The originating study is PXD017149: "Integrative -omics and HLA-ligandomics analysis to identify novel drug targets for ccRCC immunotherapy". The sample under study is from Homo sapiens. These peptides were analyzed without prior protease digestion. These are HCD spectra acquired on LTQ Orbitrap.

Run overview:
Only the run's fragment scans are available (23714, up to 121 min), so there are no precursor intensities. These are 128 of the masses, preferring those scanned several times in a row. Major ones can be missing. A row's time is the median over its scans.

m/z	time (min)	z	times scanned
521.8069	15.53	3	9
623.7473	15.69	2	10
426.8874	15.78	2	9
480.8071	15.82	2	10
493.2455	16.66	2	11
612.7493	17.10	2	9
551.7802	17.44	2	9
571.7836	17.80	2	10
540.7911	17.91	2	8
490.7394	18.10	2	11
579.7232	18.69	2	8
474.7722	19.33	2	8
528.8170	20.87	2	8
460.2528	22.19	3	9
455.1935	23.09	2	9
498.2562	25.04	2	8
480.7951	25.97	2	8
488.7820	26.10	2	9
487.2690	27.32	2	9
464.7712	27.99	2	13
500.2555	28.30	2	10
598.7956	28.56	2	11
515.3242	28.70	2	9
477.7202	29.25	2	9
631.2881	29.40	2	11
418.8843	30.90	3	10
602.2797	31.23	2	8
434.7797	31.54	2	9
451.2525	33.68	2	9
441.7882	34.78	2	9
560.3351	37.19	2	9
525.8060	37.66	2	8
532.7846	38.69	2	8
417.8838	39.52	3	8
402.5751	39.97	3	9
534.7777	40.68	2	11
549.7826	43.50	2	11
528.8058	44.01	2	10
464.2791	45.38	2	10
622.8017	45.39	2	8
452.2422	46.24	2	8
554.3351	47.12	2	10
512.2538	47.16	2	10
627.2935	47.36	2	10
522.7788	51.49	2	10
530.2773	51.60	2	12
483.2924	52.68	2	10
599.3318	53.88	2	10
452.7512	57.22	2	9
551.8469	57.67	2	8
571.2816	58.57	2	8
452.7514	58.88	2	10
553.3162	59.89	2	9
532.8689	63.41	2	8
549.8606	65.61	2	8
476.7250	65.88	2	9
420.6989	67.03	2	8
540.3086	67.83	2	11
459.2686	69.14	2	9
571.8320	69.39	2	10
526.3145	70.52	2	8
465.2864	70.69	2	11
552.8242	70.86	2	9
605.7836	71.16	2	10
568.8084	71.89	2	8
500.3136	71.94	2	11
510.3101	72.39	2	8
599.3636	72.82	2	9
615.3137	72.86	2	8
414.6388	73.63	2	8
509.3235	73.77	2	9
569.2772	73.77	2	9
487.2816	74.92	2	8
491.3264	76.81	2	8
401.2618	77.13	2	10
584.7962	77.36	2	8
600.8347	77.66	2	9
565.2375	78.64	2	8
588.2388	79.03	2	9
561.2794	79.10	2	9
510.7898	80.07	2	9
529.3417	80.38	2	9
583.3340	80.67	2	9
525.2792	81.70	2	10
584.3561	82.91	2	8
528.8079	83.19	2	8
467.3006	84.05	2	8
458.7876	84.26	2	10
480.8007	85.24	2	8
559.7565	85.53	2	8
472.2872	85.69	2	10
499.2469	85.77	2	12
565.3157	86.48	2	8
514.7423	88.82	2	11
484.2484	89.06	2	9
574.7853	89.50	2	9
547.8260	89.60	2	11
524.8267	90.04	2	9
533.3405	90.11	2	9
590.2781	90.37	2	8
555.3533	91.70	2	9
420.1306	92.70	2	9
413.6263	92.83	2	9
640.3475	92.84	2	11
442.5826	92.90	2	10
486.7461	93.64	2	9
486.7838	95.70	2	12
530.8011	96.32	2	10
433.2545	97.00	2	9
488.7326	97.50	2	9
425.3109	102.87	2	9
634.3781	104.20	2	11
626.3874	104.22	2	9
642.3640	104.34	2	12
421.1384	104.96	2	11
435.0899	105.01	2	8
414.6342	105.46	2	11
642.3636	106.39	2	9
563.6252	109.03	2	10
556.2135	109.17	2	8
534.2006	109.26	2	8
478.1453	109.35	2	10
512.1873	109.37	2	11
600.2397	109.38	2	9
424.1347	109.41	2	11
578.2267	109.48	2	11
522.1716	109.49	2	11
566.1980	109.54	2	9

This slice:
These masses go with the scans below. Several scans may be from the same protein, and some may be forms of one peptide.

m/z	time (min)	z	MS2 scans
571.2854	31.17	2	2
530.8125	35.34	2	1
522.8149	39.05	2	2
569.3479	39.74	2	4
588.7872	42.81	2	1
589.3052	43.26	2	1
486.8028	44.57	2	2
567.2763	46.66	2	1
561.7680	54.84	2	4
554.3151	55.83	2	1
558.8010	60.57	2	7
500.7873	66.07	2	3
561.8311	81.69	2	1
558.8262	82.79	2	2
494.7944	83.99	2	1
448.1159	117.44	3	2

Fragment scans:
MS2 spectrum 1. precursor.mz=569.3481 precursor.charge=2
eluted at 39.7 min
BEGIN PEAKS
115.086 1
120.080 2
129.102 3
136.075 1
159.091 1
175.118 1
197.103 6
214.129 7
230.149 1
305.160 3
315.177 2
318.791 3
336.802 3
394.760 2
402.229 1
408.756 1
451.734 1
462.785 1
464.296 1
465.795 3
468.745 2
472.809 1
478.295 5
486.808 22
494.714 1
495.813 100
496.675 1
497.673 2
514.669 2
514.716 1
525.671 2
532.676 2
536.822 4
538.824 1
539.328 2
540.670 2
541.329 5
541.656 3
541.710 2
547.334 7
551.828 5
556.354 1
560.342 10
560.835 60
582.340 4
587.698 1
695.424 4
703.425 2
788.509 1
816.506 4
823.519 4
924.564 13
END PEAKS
Rank 1: GRTKIFIRF
Assignment confidence: 99%
From: Unconventional myosin-Ic (MYO1C, O00159)
Fragment ions: y4 at 582.340, y5 at 695.424, y6 at 823.519, y7 at 924.564, y7(2+) at 462.785, b2 at 214.129, b3 at 315.177, b5 at 556.354, b6 at 703.425, b7 at 816.506, b7(2+) at 408.756, b8(2+) at 486.808, y2-NH3 at 305.160, b2-NH3 at 197.103, b5-NH3 at 539.328, b8-NH3(2+) at 478.295, a7 at 788.509, p-H2O(2+) at 560.342, p-NH3(2+) at 560.835, internal TK at 230.149, imm. F at 120.080

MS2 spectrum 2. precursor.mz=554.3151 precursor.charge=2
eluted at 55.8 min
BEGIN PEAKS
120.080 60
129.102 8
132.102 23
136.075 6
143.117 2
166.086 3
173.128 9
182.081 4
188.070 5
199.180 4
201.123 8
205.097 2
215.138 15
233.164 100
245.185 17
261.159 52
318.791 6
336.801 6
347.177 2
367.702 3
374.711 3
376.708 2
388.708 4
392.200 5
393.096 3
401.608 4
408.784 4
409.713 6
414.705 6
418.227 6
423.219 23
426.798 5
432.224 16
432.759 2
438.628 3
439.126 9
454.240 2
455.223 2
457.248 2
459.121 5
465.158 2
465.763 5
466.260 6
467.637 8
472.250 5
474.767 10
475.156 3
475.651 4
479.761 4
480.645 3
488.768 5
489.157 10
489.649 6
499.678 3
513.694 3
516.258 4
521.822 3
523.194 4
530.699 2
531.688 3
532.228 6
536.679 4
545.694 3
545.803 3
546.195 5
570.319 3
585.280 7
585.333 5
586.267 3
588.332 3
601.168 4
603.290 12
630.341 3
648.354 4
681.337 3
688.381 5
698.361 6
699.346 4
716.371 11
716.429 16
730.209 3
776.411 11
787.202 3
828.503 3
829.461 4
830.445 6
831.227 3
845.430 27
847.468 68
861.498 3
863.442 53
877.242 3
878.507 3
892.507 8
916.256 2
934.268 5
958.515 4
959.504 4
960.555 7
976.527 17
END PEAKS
Rank 1: FLMKQQSLL
Assignment confidence: 99%
From: Cytoplasmic dynein 1 light intermediate chain 2 (DYNC1LI2, O43237)
Fragment ions: y1 at 132.102, y2 at 245.185, y5 at 588.332, y6 at 716.429, y7 at 847.468, y8 at 960.555, b2 at 261.159, b3 at 392.200, b5 at 648.354, b6 at 776.411, b6(2+) at 388.708, b7 at 863.442, b7(2+) at 432.224, b8 at 976.527, b8(2+) at 488.768, y5-H2O at 570.319, y7-H2O at 829.461, y7-NH3 at 830.445, b5-H2O at 630.341, b7-H2O at 845.430, b7-H2O(2+) at 423.219, b8-H2O at 958.515, b8-NH3 at 959.504, b8-H2O(2+) at 479.761, a2 at 233.164, p-NH3(2+) at 545.803, internal SL-CO at 173.128, internal SL at 201.123, internal KQQS at 472.250, internal MKQQ at 516.258, imm. F at 120.080

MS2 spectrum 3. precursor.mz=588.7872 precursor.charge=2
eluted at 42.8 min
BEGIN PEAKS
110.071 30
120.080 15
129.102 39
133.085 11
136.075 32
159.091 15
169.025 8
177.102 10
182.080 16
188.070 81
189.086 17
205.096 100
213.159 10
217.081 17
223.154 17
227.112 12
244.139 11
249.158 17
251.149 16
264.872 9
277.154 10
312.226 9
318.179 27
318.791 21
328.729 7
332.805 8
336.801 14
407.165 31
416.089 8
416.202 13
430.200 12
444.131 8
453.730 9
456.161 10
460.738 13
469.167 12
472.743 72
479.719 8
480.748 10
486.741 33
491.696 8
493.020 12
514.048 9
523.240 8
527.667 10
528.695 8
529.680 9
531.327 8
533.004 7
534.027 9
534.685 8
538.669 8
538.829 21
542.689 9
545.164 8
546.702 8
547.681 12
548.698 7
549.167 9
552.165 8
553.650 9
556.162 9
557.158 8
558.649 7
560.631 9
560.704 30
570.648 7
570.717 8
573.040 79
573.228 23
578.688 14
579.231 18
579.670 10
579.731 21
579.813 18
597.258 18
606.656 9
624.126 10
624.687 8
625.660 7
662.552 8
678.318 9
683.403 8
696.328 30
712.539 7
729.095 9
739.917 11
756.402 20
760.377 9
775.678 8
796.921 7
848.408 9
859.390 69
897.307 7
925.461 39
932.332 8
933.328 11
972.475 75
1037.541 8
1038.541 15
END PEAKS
Rank 1: SEDHKVYIW
Assignment confidence: 99%
From: WD repeat-containing protein 26 (WDR26, Q9H7D7)
Fragment ions: y1 at 205.096, y2 at 318.179, y7(2+) at 480.748, b2 at 217.081, b4 at 469.167, b5 at 597.258, b6 at 696.328, b7 at 859.390, b7(2+) at 430.200, b8 at 972.475, b8(2+) at 486.741, b6-H2O at 678.318, a2 at 189.086, imm. H at 110.071, imm. Y at 136.075, imm. W at 159.091

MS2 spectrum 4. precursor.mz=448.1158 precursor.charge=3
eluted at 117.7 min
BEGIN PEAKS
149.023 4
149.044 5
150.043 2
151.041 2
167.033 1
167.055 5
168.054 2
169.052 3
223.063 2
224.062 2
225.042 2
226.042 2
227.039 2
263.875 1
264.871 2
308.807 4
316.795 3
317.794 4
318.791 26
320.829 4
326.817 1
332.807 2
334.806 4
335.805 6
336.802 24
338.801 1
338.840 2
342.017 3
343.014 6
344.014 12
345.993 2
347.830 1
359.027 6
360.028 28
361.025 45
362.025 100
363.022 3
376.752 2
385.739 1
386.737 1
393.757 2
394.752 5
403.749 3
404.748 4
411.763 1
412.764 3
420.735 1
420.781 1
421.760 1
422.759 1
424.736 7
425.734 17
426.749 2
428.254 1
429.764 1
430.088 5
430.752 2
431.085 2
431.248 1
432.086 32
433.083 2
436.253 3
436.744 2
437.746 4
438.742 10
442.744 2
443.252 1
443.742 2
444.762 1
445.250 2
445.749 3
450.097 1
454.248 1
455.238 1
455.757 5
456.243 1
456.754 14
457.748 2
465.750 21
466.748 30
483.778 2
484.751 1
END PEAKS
Rank 1: unidentified

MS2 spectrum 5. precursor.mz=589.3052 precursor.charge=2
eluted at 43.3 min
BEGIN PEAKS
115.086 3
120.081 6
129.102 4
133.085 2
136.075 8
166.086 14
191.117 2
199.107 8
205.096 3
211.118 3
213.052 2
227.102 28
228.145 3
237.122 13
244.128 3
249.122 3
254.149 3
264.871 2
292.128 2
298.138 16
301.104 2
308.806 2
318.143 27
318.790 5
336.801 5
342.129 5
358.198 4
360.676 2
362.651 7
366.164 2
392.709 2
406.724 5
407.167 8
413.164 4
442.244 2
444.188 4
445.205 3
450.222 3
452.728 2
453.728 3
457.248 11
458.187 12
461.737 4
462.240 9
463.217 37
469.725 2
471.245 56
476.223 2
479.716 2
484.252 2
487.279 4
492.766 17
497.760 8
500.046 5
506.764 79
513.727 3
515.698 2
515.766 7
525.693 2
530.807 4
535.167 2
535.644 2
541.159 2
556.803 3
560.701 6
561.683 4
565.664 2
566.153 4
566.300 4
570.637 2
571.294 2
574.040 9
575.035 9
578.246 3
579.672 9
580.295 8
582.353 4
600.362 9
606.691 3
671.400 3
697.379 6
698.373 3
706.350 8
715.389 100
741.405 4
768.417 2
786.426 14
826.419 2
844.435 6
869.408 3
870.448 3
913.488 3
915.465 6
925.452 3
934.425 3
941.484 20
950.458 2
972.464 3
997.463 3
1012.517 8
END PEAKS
Rank 1: ARMKIDPEAF
Assignment confidence: 99%
From: Stalled ribosome sensor GCN1 (GCN1, Q92616)
Fragment ions: y1 at 166.086, y2 at 237.122, y3 at 366.164, y4 at 463.217, y5 at 578.246, y8 at 950.458, b2 at 228.145, b4 at 487.279, b5 at 600.362, b6 at 715.389, b6(2+) at 358.198, b7(2+) at 406.724, b8 at 941.484, b8(2+) at 471.245, b9 at 1012.517, b9(2+) at 506.764, y4-H2O at 445.205, b2-NH3 at 211.118, b5-H2O at 582.353, b6-H2O at 697.379, b8-H2O(2+) at 462.240, b9-H2O(2+) at 497.760, a8 at 913.488, p-H2O(2+) at 580.295, internal PE-CO at 199.107, internal PE at 227.102, internal PEA at 298.138, internal DPE at 342.129, internal DPEA at 413.164, imm. F at 120.081

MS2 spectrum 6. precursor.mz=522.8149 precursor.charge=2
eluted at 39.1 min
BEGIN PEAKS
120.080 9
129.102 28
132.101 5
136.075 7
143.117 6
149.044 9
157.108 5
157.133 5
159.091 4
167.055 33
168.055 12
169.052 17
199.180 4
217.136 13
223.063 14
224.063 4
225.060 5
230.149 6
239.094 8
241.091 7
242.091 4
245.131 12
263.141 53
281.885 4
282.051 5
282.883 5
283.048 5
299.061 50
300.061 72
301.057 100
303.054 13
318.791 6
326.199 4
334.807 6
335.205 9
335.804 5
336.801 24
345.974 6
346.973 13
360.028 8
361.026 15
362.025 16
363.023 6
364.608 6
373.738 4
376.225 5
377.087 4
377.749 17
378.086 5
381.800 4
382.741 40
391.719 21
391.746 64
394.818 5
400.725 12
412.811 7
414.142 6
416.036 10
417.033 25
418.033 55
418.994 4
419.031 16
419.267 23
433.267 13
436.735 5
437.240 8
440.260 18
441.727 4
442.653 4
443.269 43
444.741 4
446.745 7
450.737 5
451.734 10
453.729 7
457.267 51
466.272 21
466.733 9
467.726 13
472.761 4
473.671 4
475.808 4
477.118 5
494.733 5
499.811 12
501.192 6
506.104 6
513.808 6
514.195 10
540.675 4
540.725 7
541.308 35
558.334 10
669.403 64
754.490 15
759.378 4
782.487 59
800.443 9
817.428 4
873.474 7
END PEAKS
Rank 1: RSPVTKIML
Assignment confidence: 98%
From: BTB/POZ domain-containing protein KCTD3 (KCTD3, Q9Y597) (or a close relative)
Fragment ions: y1 at 132.101, y2 at 263.141, y3 at 376.225, b4 at 440.260, b5 at 541.308, b6 at 669.403, b6(2+) at 335.205, b7 at 782.487, b7(2+) at 391.746, b8(2+) at 457.267, y2-H2O at 245.131, b6-H2O(2+) at 326.199, b7-H2O(2+) at 382.741, a7 at 754.490, p-H2O(2+) at 513.808

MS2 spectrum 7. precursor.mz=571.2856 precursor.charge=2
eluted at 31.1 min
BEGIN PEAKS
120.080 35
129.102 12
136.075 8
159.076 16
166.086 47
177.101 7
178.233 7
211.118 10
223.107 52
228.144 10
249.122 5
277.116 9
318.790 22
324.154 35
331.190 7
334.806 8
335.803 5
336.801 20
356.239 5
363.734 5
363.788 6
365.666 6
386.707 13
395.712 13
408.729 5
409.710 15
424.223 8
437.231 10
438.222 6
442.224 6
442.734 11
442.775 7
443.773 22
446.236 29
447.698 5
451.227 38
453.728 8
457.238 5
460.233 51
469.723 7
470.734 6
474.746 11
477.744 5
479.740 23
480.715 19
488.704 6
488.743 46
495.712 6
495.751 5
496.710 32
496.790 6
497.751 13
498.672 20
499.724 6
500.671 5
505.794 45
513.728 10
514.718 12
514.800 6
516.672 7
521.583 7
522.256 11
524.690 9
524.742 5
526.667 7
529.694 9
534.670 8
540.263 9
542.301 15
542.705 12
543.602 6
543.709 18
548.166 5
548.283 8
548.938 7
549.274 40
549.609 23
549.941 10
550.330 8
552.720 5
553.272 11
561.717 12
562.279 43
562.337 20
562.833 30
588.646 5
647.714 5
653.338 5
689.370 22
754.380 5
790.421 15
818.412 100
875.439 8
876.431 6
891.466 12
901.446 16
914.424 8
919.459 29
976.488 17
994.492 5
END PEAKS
Rank 1: ARKGEFETGF
Assignment confidence: 99%
From: Eukaryotic peptide chain release factor GTP-binding subunit ERF3B (GSPT2, Q8IYD1) (or a close relative)
Fragment ions: y1 at 166.086, y2 at 223.107, y3 at 324.154, y8 at 914.424, b2 at 228.144, b3 at 356.239, b5 at 542.301, b6 at 689.370, b7 at 818.412, b7(2+) at 409.710, b8 at 919.459, b8(2+) at 460.233, b9 at 976.488, b9(2+) at 488.743, b2-NH3 at 211.118, b8-H2O at 901.446, b8-H2O(2+) at 451.227, b9-H2O(2+) at 479.740, a7 at 790.421, a8 at 891.466, p-H2O(2+) at 562.279, internal TG at 159.076, internal EF-CO at 249.122, internal EF at 277.116, imm. F at 120.080

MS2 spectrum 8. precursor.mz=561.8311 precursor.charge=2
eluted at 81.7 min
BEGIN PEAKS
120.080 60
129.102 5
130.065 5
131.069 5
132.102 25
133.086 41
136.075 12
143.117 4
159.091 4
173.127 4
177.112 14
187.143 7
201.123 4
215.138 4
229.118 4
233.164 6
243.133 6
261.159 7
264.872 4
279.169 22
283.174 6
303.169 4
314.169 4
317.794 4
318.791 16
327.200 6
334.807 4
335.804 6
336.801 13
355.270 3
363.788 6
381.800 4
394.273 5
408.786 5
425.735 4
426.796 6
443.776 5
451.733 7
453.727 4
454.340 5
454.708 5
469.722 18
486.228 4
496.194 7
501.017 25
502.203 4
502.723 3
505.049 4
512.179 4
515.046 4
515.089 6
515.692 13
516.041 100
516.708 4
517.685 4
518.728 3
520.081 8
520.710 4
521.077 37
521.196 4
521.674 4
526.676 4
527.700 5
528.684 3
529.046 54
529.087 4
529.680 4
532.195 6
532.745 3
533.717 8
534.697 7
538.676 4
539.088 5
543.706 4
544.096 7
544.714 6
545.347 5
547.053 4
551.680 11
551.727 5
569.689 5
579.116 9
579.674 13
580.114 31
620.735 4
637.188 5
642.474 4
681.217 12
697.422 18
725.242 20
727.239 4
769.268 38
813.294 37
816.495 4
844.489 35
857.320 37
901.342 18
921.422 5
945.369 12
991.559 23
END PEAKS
Rank 1: KLLVQDFFL
Assignment confidence: 98%
From: Kynurenine 3-monooxygenase (KMO, O15229)
Fragment ions: y1 at 132.102, y2 at 279.169, b3 at 355.270, b4 at 454.340, b6 at 697.422, b7 at 844.489, b8 at 991.559, y2-H2O at 261.159, a7 at 816.495, imm. F at 120.080

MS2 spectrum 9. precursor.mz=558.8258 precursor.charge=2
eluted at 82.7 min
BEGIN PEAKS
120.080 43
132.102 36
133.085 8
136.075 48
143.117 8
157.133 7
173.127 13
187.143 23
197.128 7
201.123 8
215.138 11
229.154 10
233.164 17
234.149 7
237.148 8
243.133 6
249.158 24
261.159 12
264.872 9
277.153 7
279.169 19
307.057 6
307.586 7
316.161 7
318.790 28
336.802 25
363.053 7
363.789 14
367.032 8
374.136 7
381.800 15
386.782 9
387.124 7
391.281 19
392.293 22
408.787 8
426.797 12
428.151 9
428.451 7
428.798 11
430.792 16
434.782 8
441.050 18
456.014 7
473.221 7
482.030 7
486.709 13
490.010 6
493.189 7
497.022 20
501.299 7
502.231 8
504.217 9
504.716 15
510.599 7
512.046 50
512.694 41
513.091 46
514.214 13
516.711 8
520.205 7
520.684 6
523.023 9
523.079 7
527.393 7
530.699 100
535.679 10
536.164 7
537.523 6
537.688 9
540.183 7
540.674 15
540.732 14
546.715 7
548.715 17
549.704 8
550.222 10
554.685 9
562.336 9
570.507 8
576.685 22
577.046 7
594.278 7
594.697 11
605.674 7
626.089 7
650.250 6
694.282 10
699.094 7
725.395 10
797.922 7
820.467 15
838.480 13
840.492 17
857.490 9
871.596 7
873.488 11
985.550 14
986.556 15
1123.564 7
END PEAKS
Rank 1: YLPHLTLFL
Assignment confidence: 60%
From: Protein CLN8 (CLN8, Q9UBY8), if the peptide is right
Fragment ions: y1 at 132.102, y2 at 279.169, y7 at 840.492, b2 at 277.153, b6 at 725.395, b7 at 838.480, b8 at 985.550, y2-H2O at 261.159, b7-H2O at 820.467, a2 at 249.158, imm. F at 120.080, imm. Y at 136.075, b8 isotope at 986.556

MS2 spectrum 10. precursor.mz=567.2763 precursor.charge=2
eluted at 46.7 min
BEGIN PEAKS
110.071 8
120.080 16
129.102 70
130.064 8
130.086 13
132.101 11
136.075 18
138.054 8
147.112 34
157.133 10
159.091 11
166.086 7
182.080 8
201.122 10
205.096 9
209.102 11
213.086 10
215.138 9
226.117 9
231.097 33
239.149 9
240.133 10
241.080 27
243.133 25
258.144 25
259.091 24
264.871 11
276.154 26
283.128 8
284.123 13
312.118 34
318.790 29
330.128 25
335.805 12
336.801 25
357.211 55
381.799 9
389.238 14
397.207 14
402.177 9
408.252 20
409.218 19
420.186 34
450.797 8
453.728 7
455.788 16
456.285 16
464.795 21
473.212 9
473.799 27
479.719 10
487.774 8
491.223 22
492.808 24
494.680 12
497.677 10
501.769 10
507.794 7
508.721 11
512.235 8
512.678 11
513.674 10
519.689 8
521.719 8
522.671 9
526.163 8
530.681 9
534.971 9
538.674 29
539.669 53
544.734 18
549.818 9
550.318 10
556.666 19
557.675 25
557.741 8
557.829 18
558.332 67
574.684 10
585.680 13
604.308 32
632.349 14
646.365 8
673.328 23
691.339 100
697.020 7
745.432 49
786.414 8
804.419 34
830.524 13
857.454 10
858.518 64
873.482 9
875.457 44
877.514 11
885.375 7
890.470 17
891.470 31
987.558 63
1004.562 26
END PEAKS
Rank 1: EEALSLAHTY
Assignment confidence: 99%
From: NBAS subunit of NRZ tethering complex (NBAS, A2RRP1)
Fragment ions: y1 at 182.080, y2 at 283.128, y3 at 420.186, y4 at 491.223, y5 at 604.308, y6 at 691.339, y7 at 804.419, y8 at 875.457, b2 at 259.091, b3 at 330.128, y3-H2O at 402.177, y4-H2O at 473.212, y6-H2O at 673.328, y7-H2O at 786.414, y8-H2O at 857.454, b2-H2O at 241.080, b3-H2O at 312.118, b5-H2O at 512.235, a2 at 231.097, internal SLAH at 409.218, imm. H at 110.071, imm. Y at 136.075

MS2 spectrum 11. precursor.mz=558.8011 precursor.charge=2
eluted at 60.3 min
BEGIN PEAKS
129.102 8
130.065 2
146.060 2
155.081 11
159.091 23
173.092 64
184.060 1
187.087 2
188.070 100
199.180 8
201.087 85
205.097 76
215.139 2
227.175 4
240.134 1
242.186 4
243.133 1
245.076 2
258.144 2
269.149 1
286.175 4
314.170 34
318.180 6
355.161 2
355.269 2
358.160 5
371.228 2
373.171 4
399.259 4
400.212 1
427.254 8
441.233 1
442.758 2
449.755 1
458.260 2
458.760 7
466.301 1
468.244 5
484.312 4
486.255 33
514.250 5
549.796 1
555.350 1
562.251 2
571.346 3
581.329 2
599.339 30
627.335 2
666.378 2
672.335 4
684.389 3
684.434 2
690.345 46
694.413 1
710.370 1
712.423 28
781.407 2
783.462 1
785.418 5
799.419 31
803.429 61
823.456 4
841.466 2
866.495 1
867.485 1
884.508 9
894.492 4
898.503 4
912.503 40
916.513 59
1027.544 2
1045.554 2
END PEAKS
Rank 1: AEIIKEDLW
Assignment confidence: 99%
From: Testis-specific Y-encoded-like protein 1 (TSPYL1, Q9H0U9)
Fragment ions: y1 at 205.097, y2 at 318.180, y4 at 562.251, y5 at 690.345, y6 at 803.429, y7 at 916.513, y7(2+) at 458.760, y8 at 1045.554, b2 at 201.087, b3 at 314.170, b4 at 427.254, b5 at 555.350, b6 at 684.389, b7 at 799.419, b7(2+) at 400.212, b8 at 912.503, y1-H2O at 187.087, y5-H2O at 672.335, y6-H2O at 785.418, y7-H2O at 898.503, y7-H2O(2+) at 449.755, y8-H2O at 1027.544, b6-H2O at 666.378, b7-H2O at 781.407, b8-H2O at 894.492, a2 at 173.092, a3 at 286.175, a4 at 399.259, a8 at 884.508, p-H2O(2+) at 549.796, internal II-CO at 199.180, internal EI-CO at 215.139, internal II at 227.175, internal KE-H2O at 240.134, internal IK at 242.186, internal EI at 243.133, internal ED at 245.076, internal KE at 258.144, internal KED-H2O at 355.161, internal IIK at 355.269, internal EDL at 358.160, internal IKE at 371.228, internal KED at 373.171, internal EIIK at 484.312, internal IKED at 486.255, imm. W at 159.091

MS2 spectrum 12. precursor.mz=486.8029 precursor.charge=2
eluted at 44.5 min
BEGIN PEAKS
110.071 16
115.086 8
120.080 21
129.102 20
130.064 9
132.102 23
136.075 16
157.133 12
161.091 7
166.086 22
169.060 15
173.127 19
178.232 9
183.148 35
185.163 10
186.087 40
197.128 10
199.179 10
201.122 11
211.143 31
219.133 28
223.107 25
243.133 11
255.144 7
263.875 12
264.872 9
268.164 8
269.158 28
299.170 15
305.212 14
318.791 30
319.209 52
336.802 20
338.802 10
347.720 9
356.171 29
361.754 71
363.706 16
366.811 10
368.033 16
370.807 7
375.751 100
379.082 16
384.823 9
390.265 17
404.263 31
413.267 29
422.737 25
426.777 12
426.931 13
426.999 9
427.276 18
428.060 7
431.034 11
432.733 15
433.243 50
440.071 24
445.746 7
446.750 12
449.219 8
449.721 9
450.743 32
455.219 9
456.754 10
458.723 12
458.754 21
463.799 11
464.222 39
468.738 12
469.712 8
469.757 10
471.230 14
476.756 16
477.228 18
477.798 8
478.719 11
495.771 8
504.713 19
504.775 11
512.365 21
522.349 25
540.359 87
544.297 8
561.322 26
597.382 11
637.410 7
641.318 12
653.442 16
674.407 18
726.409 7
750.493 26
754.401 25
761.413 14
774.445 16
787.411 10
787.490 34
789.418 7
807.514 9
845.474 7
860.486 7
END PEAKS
Rank 1: ARAKIPLGF
Assignment confidence: 99%
From: Dual E2 ubiquitin-conjugating enzyme/E3 ubiquitin-protein ligase BIRC6 (BIRC6, Q9NR09)
Fragment ions: y1 at 166.086, y2 at 223.107, y4 at 433.243, b4 at 427.276, b5 at 540.359, b6 at 637.410, b6(2+) at 319.209, b7 at 750.493, b7(2+) at 375.751, b8 at 807.514, b8(2+) at 404.263, b5-H2O at 522.349, a5 at 512.365, p-H2O(2+) at 477.798, internal PLG at 268.164, imm. F at 120.080

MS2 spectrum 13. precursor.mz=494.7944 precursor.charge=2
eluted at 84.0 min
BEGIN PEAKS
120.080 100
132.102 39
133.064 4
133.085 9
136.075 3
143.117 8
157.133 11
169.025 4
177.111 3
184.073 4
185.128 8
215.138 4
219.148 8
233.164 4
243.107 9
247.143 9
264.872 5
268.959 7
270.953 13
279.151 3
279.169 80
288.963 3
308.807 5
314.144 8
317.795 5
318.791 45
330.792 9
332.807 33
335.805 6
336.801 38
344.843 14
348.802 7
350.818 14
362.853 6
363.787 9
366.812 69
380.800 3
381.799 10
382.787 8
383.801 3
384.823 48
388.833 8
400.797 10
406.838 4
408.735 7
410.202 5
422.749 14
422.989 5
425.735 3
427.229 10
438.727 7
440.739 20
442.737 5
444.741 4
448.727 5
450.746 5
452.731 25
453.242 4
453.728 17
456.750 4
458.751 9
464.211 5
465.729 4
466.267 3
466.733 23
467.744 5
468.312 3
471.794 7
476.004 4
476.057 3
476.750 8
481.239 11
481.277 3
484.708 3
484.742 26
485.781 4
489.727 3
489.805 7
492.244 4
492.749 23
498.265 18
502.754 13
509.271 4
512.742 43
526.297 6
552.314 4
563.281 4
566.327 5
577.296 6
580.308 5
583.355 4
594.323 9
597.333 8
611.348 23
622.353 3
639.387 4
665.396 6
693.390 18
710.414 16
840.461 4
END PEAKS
Rank 1: ALNQALVFL
Assignment confidence: 99%
From: Tetratricopeptide repeat protein 22 (TTC22, Q5TAA0)
Fragment ions: y1 at 132.102, y2 at 279.169, b2 at 185.128, b4 at 427.229, b5 at 498.265, b6 at 611.348, b7 at 710.414, b4-NH3 at 410.202, b5-NH3 at 481.239, b6-NH3 at 594.323, b7-NH3 at 693.390, b8-NH3 at 840.461, a2 at 157.133, a6 at 583.355, internal NQA at 314.144, imm. F at 120.080

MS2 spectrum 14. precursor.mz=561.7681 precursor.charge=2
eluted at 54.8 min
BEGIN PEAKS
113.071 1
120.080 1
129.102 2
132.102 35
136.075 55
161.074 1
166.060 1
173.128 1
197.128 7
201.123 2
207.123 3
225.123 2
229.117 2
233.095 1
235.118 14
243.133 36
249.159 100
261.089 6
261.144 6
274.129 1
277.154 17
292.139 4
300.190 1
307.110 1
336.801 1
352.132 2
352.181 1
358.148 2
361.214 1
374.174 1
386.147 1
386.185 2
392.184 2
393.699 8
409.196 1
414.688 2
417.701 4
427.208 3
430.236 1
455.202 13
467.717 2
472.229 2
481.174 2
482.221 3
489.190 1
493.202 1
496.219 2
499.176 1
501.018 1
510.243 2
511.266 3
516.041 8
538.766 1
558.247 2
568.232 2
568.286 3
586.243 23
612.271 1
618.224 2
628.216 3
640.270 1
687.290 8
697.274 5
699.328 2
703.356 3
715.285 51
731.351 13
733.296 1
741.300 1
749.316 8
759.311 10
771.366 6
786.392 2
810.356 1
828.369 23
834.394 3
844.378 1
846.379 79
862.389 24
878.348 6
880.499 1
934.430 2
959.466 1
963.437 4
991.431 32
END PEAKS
Rank 1: YIPHGYMEL
Assignment confidence: 99%
From: Kynurenine 3-monooxygenase (KMO, O15229)
Fragment ions: y1 at 132.102, y2 at 261.144, y3 at 392.184, y5 at 612.271, y7 at 846.379, y8 at 959.466, b2 at 277.154, b4 at 511.266, b5 at 568.286, b6 at 731.351, b7 at 862.389, b8 at 991.431, b8(2+) at 496.219, y2-H2O at 243.133, y3-H2O at 374.174, y7-H2O at 828.369, y7-H2O(2+) at 414.688, b7-H2O at 844.378, a2 at 249.159, a6 at 703.356, a7 at 834.394, a8 at 963.437, internal PH-CO at 207.123, internal ME-CO at 233.095, internal PH at 235.118, internal ME at 261.089, internal PHG at 292.139, internal GYM at 352.132, internal HGY at 358.148, internal PHGY at 455.202, internal GYME at 481.174, internal HGYM at 489.190, internal PHGYM at 586.243, internal PHGYME at 715.285, imm. Y at 136.075

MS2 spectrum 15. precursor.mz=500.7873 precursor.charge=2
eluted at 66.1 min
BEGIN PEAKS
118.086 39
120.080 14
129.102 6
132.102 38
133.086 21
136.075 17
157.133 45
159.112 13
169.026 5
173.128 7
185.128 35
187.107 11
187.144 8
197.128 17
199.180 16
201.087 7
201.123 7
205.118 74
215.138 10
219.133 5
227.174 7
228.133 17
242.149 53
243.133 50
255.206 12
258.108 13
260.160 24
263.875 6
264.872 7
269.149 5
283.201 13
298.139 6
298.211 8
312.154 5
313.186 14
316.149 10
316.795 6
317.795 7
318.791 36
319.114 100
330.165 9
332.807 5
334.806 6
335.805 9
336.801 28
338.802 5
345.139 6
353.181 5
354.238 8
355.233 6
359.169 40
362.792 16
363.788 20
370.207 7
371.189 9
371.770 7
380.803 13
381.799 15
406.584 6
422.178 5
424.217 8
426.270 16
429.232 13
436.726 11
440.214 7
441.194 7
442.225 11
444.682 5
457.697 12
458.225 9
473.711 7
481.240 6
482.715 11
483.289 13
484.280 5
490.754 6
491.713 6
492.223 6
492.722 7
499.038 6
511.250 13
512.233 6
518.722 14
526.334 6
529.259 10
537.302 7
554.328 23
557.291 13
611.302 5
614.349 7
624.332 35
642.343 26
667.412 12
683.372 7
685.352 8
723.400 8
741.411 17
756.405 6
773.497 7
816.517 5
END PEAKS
Rank 1: ALLQGAIESV
Assignment confidence: 95%
From: Puratrophin-1 (PLEKHG4, Q58EX7)
Fragment ions: y1 at 118.086, y2 at 205.118, b2 at 185.128, b3 at 298.211, b4 at 426.270, b5 at 483.289, b6 at 554.328, b7 at 667.412, y2-H2O at 187.107, y3-H2O at 316.149, y4-H2O at 429.232, y6-H2O at 557.291, y7-H2O at 685.352, b6-NH3 at 537.302, a2 at 157.133, a6 at 526.334, internal GAI at 242.149, internal IES-H2O at 312.154, internal IES at 330.165, internal LLQ at 355.233, internal LQGA at 370.207, internal GAIE at 371.189

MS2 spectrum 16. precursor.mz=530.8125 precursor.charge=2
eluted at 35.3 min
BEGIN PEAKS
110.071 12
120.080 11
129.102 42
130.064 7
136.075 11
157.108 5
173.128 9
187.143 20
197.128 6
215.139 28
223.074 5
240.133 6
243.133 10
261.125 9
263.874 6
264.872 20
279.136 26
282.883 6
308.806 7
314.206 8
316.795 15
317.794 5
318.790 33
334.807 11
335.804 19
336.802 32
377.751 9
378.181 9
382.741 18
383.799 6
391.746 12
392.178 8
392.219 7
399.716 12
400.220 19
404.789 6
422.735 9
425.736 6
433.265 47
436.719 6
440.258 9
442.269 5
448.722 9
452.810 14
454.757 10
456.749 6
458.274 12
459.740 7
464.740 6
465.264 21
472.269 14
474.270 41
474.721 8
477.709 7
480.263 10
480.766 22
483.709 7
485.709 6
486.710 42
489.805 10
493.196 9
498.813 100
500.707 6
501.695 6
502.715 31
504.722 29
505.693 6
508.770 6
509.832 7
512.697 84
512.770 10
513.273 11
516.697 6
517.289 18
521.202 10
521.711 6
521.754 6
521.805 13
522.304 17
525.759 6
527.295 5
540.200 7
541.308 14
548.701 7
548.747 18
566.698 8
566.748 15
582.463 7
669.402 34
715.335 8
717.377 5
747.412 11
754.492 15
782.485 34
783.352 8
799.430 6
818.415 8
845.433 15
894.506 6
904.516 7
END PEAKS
Against scan 6, the neutral mass is about 16.00 Da heavier. The peaks in common include scan 6's b4, b5, b6, b7 and b7(2+). Shifted by that mass, divided by the ion's charge: that scan's b8(2+) to 465.264, y2 to 279.136, y3 to 392.219.
Rank 1: RSPVTKIM[Oxidation]L
Assignment confidence: 85%
Other candidates: DVRIGKLM[Oxidation]L - 15%
From: BTB/POZ domain-containing protein KCTD3 (KCTD3, Q9Y597) (or a close relative)
Fragment ions for the first candidate: y2 at 279.136, y3 at 392.219, y8 at 904.516, b4 at 440.258, b5 at 541.308, b6 at 669.402, b7 at 782.485, b7(2+) at 391.746, b8(2+) at 465.264, y2-CH4SO at 215.139, y2-H2O at 261.125, b7-H2O(2+) at 382.741, b8-NH3(2+) at 456.749, a7 at 754.492, p-CH4SO(2+) at 498.813, p-H2O(2+) at 521.805, p-H2O(2+) isotope at 522.304

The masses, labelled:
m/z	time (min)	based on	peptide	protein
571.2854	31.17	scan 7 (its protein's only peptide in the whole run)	ARKGEFETGF	GSPT2 (or a close relative) (rests on one peptide)
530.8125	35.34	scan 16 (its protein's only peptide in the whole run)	RSPVTKIM[Oxidation]L	KCTD3 (or a close relative) (rests on one peptide)
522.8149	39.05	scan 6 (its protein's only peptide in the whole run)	RSPVTKIML	KCTD3 (or a close relative) (rests on one peptide)
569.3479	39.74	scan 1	GRTKIFIRF	MYO1C
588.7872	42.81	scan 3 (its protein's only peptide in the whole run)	SEDHKVYIW	WDR26 (rests on one peptide)
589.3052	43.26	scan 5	ARMKIDPEAF	GCN1
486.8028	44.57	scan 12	ARAKIPLGF	BIRC6
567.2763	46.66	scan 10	EEALSLAHTY	NBAS
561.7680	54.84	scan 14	YIPHGYMEL	KMO
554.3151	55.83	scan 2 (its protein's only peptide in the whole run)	FLMKQQSLL	DYNC1LI2 (rests on one peptide)
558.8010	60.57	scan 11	AEIIKEDLW	TSPYL1
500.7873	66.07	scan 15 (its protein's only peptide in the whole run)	ALLQGAIESV	PLEKHG4 (rests on one peptide)
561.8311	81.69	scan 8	KLLVQDFFL	KMO
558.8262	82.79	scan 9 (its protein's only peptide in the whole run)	YLPHLTLFL (uncertain)	CLN8, if the peptide is right (rests on one peptide)
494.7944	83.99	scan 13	ALNQALVFL	TTC22
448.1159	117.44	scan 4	unlabelled	-

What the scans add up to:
- Scans 8 and 14: 2 peptides of Kynurenine 3-monooxygenase (KMO, O15229). These scans cover residues 189-197 and 271-279 of its 486 residues.